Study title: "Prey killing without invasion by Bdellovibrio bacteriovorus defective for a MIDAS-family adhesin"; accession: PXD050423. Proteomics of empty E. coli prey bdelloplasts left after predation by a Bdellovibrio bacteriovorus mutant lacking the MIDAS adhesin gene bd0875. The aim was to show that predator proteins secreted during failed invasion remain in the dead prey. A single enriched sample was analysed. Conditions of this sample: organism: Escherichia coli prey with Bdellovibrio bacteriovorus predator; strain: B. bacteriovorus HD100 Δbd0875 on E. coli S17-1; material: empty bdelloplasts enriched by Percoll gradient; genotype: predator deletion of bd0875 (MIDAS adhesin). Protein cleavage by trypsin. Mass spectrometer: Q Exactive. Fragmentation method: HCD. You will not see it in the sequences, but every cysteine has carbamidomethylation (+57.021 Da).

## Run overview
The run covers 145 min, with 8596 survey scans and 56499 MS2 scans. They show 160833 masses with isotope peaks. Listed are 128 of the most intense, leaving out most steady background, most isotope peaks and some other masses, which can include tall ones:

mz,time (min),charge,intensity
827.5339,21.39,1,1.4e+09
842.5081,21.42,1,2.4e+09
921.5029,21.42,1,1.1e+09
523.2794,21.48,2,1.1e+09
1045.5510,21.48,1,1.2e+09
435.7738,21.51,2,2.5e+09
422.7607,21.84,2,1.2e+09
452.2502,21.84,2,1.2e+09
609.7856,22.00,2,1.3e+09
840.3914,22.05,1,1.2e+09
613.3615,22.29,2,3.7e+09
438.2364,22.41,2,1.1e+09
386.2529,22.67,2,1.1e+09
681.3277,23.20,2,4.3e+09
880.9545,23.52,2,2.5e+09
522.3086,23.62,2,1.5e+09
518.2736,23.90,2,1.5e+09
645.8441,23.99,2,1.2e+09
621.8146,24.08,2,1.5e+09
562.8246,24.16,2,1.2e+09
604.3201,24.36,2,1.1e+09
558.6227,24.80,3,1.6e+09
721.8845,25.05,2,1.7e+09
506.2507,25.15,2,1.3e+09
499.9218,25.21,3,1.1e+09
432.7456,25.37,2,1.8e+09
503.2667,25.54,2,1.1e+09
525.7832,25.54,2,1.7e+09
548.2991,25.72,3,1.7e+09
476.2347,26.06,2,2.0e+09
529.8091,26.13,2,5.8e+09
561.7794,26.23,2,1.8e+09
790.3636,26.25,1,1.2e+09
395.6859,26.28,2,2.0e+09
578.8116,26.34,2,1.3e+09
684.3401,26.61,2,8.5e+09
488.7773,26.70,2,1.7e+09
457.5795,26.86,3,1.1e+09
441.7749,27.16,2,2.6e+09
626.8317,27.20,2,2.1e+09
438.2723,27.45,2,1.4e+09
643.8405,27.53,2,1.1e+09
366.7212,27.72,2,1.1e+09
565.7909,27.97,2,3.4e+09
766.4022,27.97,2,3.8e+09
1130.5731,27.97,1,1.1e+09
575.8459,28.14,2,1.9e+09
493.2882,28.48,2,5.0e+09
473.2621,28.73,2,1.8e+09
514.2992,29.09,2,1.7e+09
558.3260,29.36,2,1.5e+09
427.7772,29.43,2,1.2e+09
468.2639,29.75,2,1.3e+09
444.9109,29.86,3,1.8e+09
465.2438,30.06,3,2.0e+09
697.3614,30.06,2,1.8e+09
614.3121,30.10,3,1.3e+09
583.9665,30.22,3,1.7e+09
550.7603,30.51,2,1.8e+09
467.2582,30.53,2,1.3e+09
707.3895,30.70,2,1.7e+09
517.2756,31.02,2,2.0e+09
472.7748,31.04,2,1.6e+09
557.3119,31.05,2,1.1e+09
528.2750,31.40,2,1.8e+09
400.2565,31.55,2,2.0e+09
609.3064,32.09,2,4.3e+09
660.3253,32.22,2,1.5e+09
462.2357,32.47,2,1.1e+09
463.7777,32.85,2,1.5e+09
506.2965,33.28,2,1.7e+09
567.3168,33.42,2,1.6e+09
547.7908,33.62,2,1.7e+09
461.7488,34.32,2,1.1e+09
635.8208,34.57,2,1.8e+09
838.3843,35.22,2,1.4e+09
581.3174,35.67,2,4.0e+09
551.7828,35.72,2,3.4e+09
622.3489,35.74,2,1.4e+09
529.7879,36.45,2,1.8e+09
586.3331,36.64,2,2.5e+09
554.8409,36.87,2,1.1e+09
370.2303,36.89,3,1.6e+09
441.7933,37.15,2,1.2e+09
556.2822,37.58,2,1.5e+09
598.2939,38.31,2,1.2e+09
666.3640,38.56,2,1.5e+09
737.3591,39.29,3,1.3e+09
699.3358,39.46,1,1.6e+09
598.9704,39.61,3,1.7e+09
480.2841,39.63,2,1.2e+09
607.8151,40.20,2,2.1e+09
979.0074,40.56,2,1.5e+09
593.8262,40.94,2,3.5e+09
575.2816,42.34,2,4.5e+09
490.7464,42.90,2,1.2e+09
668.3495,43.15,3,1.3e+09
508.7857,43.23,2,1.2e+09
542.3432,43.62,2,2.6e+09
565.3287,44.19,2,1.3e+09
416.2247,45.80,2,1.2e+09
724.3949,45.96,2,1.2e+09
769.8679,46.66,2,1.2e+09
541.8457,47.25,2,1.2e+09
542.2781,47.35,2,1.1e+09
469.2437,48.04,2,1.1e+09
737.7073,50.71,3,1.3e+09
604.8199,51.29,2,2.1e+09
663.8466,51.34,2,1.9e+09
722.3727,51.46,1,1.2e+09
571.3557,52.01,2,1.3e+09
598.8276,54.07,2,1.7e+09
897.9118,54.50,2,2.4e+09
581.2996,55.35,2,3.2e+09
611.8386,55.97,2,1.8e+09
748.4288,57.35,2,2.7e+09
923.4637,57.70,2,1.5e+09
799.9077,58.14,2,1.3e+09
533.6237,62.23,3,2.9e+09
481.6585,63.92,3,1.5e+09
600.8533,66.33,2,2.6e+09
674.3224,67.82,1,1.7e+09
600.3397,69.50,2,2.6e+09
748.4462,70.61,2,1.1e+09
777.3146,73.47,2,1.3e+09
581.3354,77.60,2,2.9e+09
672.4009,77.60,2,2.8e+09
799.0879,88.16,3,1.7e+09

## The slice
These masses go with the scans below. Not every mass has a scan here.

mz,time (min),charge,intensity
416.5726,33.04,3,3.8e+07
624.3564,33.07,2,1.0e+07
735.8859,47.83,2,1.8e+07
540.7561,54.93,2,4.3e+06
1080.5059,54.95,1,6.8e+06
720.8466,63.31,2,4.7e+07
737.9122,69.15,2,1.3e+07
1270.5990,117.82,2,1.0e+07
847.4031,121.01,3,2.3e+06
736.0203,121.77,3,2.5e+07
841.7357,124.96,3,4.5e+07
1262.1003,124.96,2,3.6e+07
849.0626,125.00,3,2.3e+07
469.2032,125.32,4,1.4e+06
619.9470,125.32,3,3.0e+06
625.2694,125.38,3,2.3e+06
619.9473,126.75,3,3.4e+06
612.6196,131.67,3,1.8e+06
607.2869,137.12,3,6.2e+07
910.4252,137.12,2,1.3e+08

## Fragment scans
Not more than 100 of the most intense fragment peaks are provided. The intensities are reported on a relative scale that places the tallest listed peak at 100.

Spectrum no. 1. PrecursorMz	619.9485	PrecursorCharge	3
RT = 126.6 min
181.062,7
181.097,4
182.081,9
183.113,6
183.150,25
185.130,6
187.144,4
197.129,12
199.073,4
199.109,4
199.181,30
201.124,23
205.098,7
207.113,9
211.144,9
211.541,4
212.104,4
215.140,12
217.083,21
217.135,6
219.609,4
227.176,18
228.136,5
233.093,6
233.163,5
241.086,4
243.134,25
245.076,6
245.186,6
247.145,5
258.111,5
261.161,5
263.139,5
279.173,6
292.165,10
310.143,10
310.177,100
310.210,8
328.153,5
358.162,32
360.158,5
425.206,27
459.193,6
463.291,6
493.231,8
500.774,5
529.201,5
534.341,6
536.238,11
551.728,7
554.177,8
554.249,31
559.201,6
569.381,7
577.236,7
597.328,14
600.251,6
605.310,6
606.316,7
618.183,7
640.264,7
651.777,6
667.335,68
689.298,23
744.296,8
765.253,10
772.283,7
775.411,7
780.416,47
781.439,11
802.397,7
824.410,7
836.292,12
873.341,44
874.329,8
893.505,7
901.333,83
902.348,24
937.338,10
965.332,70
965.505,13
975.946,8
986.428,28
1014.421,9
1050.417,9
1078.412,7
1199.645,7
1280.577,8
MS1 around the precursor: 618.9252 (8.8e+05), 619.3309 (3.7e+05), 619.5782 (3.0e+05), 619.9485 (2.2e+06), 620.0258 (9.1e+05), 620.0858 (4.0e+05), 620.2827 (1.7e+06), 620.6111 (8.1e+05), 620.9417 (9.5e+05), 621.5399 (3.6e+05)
Candidates:
- GFEM[Oxidation]DFAELLLEDYK + a sodium ion in place of a proton (+21.982 Da) (site open): 0.90
Fragment assignments:
205.098: b2
292.165: y2-H2O
310.177: y2
358.162: int(LED)
425.206: y3
536.238: y4-H2O
554.249: y4
618.183: b5
667.335: y5
765.253: b6
780.416: y6
836.292: b7
893.505: y7
901.333: b8-CH4SO
937.338: a8
965.332: b8
1014.421: b9-CH4SO
1078.412: b9

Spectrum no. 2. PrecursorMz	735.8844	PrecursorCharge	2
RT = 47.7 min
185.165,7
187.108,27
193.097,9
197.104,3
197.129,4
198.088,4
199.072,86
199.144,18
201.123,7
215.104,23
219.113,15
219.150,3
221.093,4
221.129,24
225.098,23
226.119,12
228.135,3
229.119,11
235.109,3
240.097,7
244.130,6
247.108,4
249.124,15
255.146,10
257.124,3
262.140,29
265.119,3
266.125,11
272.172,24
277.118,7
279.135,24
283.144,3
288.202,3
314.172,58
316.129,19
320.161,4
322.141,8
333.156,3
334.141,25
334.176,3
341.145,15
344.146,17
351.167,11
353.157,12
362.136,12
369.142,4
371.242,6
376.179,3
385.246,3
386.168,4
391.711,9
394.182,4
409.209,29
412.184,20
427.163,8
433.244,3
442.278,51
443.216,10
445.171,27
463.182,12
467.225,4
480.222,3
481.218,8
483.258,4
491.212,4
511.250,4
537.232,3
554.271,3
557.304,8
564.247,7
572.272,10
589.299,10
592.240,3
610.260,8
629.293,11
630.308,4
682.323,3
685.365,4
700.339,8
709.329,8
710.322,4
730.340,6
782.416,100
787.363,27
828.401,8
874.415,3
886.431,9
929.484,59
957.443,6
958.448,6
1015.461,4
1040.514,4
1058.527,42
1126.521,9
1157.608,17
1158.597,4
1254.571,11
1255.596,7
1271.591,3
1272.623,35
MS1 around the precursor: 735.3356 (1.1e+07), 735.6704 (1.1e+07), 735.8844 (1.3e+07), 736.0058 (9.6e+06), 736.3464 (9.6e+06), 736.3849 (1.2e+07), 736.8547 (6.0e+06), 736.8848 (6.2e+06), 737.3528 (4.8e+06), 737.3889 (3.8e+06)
Candidates:
- VVDVEFPQDAVPR: 0.99
Fragment assignments:
199.144: b2
255.146: y2-NH3
272.172: y2
314.172: b3
334.176: y6-H2O^2
341.145: int(PQD)
344.146: int(DVE)
371.242: y3
391.711: y7^2
412.184: int(PQDA)
442.278: y4
443.216: int(VDVE)
491.212: int(DVEF)
511.250: int(PQDAV)
557.304: y5
685.365: y6
782.416: y7
929.484: y8
1040.514: y9-H2O
1058.527: y9
1255.596: y11-NH3
1272.623: y11

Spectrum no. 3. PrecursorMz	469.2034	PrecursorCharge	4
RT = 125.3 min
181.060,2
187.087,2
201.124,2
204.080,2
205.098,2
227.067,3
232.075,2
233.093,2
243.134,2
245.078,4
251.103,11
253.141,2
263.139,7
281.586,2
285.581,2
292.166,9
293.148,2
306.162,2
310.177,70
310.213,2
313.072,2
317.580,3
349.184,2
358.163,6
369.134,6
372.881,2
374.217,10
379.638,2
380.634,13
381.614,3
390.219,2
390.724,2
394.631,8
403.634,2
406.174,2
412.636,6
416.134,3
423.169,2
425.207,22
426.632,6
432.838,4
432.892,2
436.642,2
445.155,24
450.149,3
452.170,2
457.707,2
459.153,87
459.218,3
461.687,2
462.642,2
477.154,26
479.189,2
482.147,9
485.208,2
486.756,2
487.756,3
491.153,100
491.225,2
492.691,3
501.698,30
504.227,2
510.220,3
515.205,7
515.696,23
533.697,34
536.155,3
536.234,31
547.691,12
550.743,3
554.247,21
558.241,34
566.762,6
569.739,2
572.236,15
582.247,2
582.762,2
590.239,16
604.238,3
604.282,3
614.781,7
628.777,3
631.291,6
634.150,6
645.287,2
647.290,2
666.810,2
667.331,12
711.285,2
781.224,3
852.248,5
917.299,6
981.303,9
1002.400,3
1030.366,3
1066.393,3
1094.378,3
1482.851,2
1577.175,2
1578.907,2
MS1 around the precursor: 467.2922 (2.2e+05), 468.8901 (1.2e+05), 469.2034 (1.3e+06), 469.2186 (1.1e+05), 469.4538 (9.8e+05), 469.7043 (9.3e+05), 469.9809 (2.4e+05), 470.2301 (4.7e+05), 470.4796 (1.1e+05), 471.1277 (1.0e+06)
Against scan 1, this peptide measures about 15.96 Da heavier. Recurring here: that scan's b2, y2, y3, y4 and y5. Shifted by that mass: that scan's b5 to 634.150, b6 to 781.224, b7 to 852.248, b8 to 981.303, b9 to 1094.378.
Candidates:
- GFEM[Oxidation]DFAELLLEDYK plus a calcium ion in place of two protons (+37.947 Da), site not determined: 0.90
Fragment assignments:
187.087: b2-H2O
205.098: b2
292.166: y2-H2O
293.148: y2-NH3
310.177: y2
358.163: int(LED)
425.207: y3
536.234: y4-H2O
554.247: y4
634.150: b5
667.331: y5
781.224: b6
852.248: b7
917.299: b8-CH4SO
981.303: b8
1066.393: a9
1094.378: b9

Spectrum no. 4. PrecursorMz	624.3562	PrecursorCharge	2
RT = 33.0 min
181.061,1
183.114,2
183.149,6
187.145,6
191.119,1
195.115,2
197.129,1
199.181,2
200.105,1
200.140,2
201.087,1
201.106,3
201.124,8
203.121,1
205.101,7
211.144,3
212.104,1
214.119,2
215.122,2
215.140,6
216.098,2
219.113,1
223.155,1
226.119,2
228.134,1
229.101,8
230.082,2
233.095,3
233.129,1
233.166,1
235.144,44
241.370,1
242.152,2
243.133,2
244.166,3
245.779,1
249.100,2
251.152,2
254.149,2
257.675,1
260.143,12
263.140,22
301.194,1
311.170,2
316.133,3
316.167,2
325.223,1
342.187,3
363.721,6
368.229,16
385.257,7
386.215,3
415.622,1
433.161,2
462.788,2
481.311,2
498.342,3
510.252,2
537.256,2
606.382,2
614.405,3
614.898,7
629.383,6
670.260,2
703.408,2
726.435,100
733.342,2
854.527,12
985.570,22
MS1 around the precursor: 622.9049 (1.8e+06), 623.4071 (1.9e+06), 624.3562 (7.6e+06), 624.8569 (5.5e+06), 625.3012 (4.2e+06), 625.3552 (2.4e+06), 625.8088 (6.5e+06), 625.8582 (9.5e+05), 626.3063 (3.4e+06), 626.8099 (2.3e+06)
Candidates:
- YVMKPMLPIR: 0.99
Fragment assignments:
183.149: int(LP-CO)
201.106: int(PM-CO)
211.144: int(LP)
229.101: int(PM)
235.144: a2
260.143: int(MK)
263.140: b2
342.187: int(PML)
363.721: y6^2
368.229: y3-NH3
385.257: y3
481.311: y4-NH3
498.342: y4
629.383: y5
726.435: y6
733.342: b6-NH3
854.527: y7
985.570: y8

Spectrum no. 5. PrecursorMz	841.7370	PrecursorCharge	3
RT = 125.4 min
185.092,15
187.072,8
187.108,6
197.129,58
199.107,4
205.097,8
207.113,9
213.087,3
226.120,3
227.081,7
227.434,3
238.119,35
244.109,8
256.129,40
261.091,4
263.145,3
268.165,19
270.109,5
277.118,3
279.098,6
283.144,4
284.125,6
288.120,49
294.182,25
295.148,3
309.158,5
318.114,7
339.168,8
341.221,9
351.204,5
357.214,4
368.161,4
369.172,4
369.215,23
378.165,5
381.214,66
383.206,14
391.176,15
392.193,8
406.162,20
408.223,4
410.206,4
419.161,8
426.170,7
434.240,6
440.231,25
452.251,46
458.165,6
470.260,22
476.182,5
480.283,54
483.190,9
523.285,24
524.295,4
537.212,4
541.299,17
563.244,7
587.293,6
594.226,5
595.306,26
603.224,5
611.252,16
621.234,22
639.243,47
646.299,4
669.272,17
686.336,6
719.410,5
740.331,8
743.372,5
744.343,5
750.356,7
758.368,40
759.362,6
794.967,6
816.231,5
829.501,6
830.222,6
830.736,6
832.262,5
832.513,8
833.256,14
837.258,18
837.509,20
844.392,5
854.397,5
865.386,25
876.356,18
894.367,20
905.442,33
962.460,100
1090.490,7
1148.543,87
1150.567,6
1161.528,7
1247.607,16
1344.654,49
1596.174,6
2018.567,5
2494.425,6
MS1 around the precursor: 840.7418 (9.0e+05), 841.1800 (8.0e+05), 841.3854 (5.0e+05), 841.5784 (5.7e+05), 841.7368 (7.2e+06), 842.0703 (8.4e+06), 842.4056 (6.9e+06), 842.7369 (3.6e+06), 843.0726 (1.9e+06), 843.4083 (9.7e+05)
Candidates:
- TGEMGYPSALTAPVWGFYDVSFK: 0.99
Fragment assignments:
185.092: int(PS)
187.072: int(GE)
187.108: int(VS)
197.129: int(PV)
205.097: int(GF)
238.119: int(PSA-H2O)
244.109: int(WG)
256.129: int(PSA)
261.091: int(EM)
268.165: int(APV)
270.109: b3-H2O
279.098: int(YD)
288.120: b3
294.182: y2
318.114: int(GEM)
357.214: int(ALTA)
368.161: int(GFY)
369.215: int(PSAL)
378.165: int(YDV)
381.214: y3
383.206: int(PVW)
391.176: int(WGF)
419.161: b4
426.170: int(FYD)
440.231: int(PVWG)
470.260: int(PSALT)
476.182: b5
480.283: y4
483.190: int(GFYD)
541.299: int(PSALTA)
595.306: y5
611.252: a6
621.234: b6-H2O
639.243: b6
758.368: y6
876.356: b9-H2O
894.367: b9
905.442: y7
962.460: y8
1090.490: b11-H2O
1148.543: y9
1161.528: b12-H2O
1247.607: y10
1344.654: y11

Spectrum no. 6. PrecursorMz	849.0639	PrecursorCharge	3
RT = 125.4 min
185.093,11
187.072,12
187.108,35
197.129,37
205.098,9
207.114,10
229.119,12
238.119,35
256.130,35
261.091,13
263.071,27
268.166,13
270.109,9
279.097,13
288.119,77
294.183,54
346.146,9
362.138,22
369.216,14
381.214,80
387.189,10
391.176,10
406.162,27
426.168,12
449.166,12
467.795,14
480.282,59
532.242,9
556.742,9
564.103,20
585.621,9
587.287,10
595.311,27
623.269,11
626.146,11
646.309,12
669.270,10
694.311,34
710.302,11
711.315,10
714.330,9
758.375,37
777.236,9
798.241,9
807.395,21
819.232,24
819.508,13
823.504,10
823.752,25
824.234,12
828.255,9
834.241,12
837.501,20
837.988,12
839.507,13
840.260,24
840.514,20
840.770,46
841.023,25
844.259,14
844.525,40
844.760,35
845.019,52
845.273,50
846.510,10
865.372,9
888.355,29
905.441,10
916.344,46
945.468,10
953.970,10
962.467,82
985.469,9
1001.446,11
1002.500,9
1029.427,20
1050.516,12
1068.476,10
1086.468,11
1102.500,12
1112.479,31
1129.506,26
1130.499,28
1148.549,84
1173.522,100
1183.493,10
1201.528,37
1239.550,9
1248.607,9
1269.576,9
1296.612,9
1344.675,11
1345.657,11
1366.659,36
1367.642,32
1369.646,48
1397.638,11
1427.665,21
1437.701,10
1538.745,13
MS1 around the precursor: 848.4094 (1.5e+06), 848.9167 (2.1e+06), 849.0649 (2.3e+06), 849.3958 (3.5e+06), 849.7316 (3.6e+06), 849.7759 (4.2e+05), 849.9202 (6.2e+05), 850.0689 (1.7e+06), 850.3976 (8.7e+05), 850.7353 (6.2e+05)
Candidates: unknown

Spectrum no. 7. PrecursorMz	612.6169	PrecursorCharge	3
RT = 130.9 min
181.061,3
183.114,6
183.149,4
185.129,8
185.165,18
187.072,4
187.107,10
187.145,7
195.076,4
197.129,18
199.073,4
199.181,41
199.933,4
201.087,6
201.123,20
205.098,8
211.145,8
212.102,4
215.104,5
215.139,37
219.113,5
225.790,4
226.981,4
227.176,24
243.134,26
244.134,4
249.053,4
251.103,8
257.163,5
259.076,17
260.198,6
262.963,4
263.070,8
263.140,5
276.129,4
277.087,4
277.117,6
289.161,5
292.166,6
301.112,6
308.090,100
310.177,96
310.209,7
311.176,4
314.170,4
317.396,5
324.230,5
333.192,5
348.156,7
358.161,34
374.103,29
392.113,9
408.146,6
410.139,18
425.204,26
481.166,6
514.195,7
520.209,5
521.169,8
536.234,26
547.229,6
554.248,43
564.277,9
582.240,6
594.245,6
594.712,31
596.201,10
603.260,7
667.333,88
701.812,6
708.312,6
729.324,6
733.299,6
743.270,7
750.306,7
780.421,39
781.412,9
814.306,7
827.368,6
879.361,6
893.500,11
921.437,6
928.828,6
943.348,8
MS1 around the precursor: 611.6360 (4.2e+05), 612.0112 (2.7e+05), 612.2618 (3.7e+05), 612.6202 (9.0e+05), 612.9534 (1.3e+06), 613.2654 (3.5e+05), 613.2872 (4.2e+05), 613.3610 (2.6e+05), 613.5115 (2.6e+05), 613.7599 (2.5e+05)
Against scan 1, the neutral mass is about 21.99 Da lighter. Recurring here: that scan's b2, y2, y3, y4, y5, y6 and y7. Moved by the same mass: that scan's b5 to 596.201, b6 to 743.270, b7 to 814.306, b8 to 943.348.
Candidates:
- GFEM[Oxidation]DFAELLLEDYK: 0.99
Fragment assignments:
205.098: b2
292.166: y2-H2O
310.177: y2
314.170: int(AEL)
348.156: int(FAE)
358.161: int(LED)
374.103: int(EM[Oxidation]D-H2O)
392.113: int(EM[Oxidation]D)
410.139: int(M[Oxidation]DF)
425.204: y3
481.166: b4
536.234: y4-H2O
554.248: y4
596.201: b5
667.333: y5
743.270: b6
750.306: b7-CH4SO
780.421: y6
814.306: b7
893.500: y7
943.348: b8

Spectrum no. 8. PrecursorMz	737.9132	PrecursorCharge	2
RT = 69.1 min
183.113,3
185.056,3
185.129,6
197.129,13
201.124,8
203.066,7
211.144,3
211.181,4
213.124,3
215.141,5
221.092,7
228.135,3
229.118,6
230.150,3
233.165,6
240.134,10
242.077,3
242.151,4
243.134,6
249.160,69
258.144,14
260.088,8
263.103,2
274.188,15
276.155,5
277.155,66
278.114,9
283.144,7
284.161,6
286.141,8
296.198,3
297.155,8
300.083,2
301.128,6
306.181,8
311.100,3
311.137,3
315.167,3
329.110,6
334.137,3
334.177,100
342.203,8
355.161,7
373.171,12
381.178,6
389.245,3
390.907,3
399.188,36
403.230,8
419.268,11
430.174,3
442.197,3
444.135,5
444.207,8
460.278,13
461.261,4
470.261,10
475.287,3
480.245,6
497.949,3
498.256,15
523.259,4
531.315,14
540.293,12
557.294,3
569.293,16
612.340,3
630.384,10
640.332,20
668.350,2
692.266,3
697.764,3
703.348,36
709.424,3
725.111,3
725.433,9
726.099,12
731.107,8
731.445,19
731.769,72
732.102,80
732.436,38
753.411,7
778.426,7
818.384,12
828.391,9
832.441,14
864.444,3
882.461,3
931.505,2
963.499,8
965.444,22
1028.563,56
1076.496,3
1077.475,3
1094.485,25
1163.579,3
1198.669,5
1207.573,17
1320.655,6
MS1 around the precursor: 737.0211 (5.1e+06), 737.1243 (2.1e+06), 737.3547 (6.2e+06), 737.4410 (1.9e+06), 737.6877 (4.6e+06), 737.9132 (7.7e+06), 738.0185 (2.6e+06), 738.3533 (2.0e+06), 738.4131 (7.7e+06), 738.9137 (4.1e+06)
Candidates:
- IYGIPVSDVAALEK: 0.99
Fragment assignments:
242.151: int(VAA)
249.160: a2
258.144: y2-H2O
276.155: y2
277.155: b2
284.161: int(PVS)
286.141: int(DVA)
306.181: a3
334.177: b3
373.171: int(SDVA)
389.245: y3
399.188: int(PVSD)
460.278: y4
498.256: int(PVSDV)
531.315: y5
569.293: int(PVSDVA)
630.384: y6
832.441: y8
931.505: y9
1028.563: y10
1198.669: y12

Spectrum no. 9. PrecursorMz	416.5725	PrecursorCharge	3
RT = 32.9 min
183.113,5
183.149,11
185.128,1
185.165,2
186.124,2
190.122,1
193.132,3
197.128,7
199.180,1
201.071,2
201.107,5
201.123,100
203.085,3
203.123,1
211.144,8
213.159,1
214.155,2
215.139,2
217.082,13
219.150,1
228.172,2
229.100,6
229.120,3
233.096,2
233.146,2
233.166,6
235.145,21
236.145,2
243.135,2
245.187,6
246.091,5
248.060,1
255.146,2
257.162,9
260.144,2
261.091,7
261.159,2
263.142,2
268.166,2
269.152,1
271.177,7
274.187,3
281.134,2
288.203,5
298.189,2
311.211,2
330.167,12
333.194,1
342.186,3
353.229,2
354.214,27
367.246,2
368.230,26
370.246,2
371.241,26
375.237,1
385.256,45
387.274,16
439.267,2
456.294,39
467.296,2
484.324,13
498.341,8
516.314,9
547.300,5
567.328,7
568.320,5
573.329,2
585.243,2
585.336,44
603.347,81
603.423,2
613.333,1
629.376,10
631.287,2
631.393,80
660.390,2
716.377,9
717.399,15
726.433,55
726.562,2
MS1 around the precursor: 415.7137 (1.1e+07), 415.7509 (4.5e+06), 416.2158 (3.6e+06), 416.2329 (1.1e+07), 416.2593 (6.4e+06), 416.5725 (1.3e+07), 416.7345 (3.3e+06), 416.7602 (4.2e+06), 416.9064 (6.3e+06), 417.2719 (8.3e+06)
The same neutral mass as scan 4, at another charge and at about the same time. The peaks in common include scan 4's b2, y3, y4, y5 and y6.
Candidates:
- YVMKPMLPIR: 0.99
Fragment assignments:
193.132: y3^2
235.145: a2
263.142: b2
271.177: y2-NH3
288.203: y2
342.186: int(PML)
367.246: y3-H2O
368.230: y3-NH3
385.256: y3
498.341: y4
629.376: y5
726.433: y6

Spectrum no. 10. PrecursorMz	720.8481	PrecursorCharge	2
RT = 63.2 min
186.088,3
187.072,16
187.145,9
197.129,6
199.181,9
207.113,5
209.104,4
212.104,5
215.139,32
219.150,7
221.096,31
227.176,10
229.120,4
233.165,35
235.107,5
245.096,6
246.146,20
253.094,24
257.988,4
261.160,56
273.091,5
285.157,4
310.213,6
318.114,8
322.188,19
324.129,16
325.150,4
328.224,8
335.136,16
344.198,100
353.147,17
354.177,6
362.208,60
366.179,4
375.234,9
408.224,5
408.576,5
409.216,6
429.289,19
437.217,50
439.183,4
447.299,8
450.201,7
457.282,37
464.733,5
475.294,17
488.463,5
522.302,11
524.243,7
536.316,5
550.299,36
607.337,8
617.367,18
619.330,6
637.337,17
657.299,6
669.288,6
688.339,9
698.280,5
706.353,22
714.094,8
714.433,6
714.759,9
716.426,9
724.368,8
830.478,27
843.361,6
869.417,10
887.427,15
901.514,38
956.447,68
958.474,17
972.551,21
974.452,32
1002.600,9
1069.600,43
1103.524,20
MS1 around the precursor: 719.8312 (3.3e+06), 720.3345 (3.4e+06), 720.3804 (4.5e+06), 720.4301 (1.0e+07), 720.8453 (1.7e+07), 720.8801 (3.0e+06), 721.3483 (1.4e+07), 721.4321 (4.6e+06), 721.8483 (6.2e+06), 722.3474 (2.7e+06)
Candidates:
- IAHDISSYSFVAM: 0.99
Fragment assignments:
221.096: y2
322.188: b3
324.129: int(AHD)
366.179: int(HDI)
437.217: b4
522.302: a5
550.299: b5
619.330: b6-H2O
637.337: b6
706.353: b7-H2O
724.368: b7
869.417: b8-H2O
887.427: b8
956.447: b9-H2O
974.452: b9
1103.524: b10-H2O

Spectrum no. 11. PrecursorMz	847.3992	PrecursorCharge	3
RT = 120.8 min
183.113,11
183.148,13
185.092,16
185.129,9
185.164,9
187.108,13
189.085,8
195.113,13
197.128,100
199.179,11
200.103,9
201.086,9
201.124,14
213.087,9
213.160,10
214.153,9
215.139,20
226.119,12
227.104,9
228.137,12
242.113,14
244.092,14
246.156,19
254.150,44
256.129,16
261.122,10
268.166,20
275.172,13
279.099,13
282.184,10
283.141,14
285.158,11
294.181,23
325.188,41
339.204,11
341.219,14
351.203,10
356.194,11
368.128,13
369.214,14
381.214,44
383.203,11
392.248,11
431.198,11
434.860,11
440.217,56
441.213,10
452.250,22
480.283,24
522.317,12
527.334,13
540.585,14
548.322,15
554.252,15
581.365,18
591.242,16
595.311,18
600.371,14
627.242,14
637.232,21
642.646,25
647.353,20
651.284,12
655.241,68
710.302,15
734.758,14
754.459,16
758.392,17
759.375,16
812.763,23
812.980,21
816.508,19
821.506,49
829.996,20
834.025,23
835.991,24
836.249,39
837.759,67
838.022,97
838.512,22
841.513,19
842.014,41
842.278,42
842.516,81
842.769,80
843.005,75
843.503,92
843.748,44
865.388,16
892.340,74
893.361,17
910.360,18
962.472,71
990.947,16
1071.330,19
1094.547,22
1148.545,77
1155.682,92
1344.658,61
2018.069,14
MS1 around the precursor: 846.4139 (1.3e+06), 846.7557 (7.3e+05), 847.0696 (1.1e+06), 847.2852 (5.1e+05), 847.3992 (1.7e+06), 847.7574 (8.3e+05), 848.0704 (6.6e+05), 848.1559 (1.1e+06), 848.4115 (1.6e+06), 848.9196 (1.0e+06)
Candidates:
- TGEM[Oxidation]GYPSALTAPVWGFYDVSFK with an M+1 precursor: 0.90
Fragment assignments:
294.181: y2
381.214: y3
480.283: y4
591.242: b6-CH4SO
595.311: y5
627.242: a6
637.232: b6-H2O
655.241: b6
910.360: b9
962.472: y8
1148.545: y9
1344.658: y11

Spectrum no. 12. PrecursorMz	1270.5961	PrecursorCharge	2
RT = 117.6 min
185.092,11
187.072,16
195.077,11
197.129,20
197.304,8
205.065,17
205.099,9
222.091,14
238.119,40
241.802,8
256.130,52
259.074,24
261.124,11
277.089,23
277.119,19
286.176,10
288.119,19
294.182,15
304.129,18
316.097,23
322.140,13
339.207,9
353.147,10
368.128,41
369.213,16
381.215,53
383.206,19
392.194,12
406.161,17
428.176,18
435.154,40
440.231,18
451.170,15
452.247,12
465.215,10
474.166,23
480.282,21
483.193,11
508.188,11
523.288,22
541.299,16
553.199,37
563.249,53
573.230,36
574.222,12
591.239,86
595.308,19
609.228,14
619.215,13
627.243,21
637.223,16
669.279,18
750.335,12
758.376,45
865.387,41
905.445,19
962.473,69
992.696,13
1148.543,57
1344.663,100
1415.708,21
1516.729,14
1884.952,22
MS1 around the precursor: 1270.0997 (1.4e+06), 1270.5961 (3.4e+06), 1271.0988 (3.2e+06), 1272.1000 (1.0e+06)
Candidates:
- TGEM[Oxidation]GYPSALTAPVWGFYDVSFK with an M+1 precursor: 0.99
Fragment assignments:
238.119: int(PSA-H2O)
256.130: int(PSA)
286.176: int(ALT)
288.119: b3
294.182: y2
368.128: int(M[Oxidation]GY)
369.213: int(PSAL)
381.215: y3
383.206: int(PVW)
428.176: b5-CH4SO
435.154: b4
440.231: int(PVWG)
474.166: b5-H2O
480.282: y4
541.299: int(PSALTA)
591.239: b6-CH4SO
595.308: y5
637.223: b6-H2O
758.376: y6
905.445: y7
962.473: y8
1148.543: y9
1344.663: y11
1415.708: y12
1884.952: y17

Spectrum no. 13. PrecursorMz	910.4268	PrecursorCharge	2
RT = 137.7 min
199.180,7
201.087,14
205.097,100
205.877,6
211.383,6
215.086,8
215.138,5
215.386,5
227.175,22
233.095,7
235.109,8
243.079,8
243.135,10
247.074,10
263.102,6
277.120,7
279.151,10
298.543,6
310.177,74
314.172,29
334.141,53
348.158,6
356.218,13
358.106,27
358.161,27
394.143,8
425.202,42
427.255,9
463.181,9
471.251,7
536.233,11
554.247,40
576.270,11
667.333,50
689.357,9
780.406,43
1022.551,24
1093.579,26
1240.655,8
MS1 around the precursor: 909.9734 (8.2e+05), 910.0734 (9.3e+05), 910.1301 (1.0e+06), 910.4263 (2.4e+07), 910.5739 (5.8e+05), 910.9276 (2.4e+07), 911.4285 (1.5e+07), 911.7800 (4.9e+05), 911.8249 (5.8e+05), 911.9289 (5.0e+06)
Relative to scan 7, this peptide measures about 15.99 Da lighter. Recurring here: scan 7's b2, y2, y3, y4, y5 and y6.
Candidates:
- GFEMDFAELLLEDYK: 0.99
Fragment assignments:
199.180: int(LL-CO)
201.087: int(AE)
205.097: b2
215.138: int(EL-CO)
227.175: int(LL)
235.109: int(DF-CO)
243.135: int(EL)
247.074: int(MD)
263.102: int(DF)
277.120: int(FE)
310.177: y2
314.172: int(AEL)
334.141: b3
348.158: int(FAE)
356.218: int(ELL)
358.161: int(LED)
394.143: int(MDF)
425.202: y3
427.255: int(AELL)
463.181: int(DFAE)
536.233: y4-H2O
554.247: y4
667.333: y5
780.406: y6
1022.551: y8
1093.579: y9
1240.655: y10

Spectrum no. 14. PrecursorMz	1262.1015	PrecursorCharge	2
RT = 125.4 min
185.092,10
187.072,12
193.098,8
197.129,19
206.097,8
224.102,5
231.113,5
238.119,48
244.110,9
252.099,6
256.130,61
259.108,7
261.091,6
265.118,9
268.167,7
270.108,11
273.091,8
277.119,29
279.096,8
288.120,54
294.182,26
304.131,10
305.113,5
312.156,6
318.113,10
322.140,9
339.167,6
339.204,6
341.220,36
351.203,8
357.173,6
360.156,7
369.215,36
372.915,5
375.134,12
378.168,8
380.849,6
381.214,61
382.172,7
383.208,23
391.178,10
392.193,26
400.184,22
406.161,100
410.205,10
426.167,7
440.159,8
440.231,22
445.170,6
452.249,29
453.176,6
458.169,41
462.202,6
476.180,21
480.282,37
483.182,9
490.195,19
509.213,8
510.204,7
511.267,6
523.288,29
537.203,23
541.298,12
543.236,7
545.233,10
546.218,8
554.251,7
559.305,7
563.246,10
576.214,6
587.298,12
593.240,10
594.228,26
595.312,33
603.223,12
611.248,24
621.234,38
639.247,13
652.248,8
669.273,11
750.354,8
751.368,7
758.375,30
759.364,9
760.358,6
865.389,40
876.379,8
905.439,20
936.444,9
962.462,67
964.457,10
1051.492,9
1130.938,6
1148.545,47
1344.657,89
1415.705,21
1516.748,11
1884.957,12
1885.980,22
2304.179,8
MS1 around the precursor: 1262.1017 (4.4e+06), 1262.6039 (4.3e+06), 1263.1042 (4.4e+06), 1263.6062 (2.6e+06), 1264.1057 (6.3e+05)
Same neutral mass as scan 5, at another charge and at about the same time. The peaks in common include scan 5's y3, y4, y5, y6, y7, y8, y9 and y11.
Candidates:
- TGEMGYPSALTAPVWGFYDVSFK: 0.99
Fragment assignments:
238.119: int(PSA-H2O)
256.130: int(PSA)
268.167: int(APV)
270.108: b3-H2O
288.120: b3
294.182: y2
318.113: int(GEM)
369.215: int(PSAL)
375.134: int(GEMG)
378.168: int(YDV)
381.214: y3
383.208: int(PVW)
391.178: int(WGF)
426.167: int(FYD)
440.231: int(PVWG)
458.169: b5-H2O
476.180: b5
480.282: y4
541.298: int(PSALTA)
587.298: int(PVWGF)
595.312: y5
611.248: a6
621.234: b6-H2O
639.247: b6
758.375: y6
905.439: y7
962.462: y8
1148.545: y9
1344.657: y11
1415.705: y12
1516.748: y13
1884.957: y17

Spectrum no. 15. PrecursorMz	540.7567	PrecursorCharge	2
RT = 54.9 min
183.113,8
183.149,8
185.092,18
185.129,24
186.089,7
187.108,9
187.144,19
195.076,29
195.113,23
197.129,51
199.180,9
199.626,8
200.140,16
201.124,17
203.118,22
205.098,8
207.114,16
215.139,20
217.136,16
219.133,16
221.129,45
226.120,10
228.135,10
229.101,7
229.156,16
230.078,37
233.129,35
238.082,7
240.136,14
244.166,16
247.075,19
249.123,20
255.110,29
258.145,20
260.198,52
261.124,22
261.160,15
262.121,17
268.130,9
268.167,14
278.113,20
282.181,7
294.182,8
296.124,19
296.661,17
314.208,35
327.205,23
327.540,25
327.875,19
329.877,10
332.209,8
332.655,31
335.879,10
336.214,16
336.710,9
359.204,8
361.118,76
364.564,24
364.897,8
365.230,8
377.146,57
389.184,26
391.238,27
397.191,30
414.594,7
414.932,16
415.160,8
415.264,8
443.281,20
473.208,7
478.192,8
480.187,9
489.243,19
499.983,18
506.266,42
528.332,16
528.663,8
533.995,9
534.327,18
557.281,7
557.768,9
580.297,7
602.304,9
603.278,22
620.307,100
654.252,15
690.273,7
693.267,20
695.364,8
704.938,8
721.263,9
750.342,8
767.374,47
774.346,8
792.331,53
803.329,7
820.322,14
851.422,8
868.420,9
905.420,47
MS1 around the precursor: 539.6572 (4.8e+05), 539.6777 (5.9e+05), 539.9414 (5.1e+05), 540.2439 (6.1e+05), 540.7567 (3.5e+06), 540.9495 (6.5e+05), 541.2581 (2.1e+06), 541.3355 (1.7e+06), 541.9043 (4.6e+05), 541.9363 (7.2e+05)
Candidates:
- [Gln->pyro-Glu]-QTTFNDMIK: 0.99
Fragment assignments:
185.092: a2
195.076: b2-H2O
260.198: y2
296.124: b3-H2O
361.118: int(NDM)
377.146: int(FND)
391.238: y3
478.192: int(TFND)
489.243: y4-NH3
506.266: y4
602.304: y5-H2O
603.278: y5-NH3
620.307: y5
690.273: b6
750.342: y6-NH3
767.374: y6
868.420: y7

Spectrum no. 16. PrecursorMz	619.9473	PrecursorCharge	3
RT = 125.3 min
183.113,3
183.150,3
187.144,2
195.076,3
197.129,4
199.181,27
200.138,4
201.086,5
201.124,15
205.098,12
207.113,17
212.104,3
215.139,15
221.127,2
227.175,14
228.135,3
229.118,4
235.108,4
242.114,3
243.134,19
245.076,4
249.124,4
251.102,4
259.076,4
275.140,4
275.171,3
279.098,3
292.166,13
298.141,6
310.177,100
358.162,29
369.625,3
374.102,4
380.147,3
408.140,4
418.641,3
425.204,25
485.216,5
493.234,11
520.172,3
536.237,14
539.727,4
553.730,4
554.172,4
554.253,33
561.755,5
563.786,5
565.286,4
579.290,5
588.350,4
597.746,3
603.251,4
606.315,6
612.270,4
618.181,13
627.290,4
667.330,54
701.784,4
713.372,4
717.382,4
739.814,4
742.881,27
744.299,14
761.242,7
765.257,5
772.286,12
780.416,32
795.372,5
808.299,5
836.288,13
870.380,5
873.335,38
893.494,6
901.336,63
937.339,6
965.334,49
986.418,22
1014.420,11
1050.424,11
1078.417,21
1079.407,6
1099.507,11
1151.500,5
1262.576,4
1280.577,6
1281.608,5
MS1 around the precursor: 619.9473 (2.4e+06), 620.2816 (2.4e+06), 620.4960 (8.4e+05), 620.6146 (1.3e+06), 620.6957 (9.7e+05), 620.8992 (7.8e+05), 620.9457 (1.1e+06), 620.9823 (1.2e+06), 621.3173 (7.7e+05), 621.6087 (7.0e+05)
The same precursor as scan 1. Shared peaks include scan 1's b7, b8, b9, y2, y3, y5, y6 and y7.
Candidates:
- GFEM[Oxidation]DFAELLLEDYK with a sodium ion in place of a proton (+21.982 Da) (unlocalised): 0.90
Fragment assignments:
205.098: b2
292.166: y2-H2O
310.177: y2
358.162: int(LED)
408.140: int(EDY)
425.204: y3
536.237: y4-H2O
618.181: b5
667.330: y5
765.257: b6
780.416: y6
808.299: a7
836.288: b7
893.494: y7
901.336: b8-CH4SO
937.339: a8
965.334: b8
1014.420: b9-CH4SO
1050.424: a9
1078.417: b9

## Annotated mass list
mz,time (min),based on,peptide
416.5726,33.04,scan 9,YVMKPMLPIR
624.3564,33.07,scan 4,YVMKPMLPIR
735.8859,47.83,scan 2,VVDVEFPQDAVPR
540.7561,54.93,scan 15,[Gln->pyro-Glu]-QTTFNDMIK
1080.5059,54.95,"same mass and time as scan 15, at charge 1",[Gln->pyro-Glu]-QTTFNDMIK
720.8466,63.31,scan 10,IAHDISSYSFVAM
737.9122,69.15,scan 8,IYGIPVSDVAALEK
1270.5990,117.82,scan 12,TGEM[Oxidation]GYPSALTAPVWGFYDVSFK with an M+1 precursor
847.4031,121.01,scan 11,TGEM[Oxidation]GYPSALTAPVWGFYDVSFK with an M+1 precursor
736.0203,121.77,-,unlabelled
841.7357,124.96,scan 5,TGEMGYPSALTAPVWGFYDVSFK
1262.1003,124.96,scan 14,TGEMGYPSALTAPVWGFYDVSFK
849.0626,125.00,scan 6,unlabelled
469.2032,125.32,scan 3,"GFEM[Oxidation]DFAELLLEDYK plus a calcium ion in place of two protons (+37.947 Da), site not determined"
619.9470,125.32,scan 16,GFEM[Oxidation]DFAELLLEDYK with a sodium ion in place of a proton (+21.982 Da) (unlocalised)
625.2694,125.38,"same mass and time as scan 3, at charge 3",GFEM[Oxidation]DFAELLLEDYK + a calcium ion in place of two protons (+37.947 Da) (site open)
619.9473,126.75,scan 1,"GFEM[Oxidation]DFAELLLEDYK plus a sodium ion in place of a proton (+21.982 Da), site not determined"
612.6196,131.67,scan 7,GFEM[Oxidation]DFAELLLEDYK
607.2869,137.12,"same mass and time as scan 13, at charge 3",GFEMDFAELLLEDYK
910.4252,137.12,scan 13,GFEMDFAELLLEDYK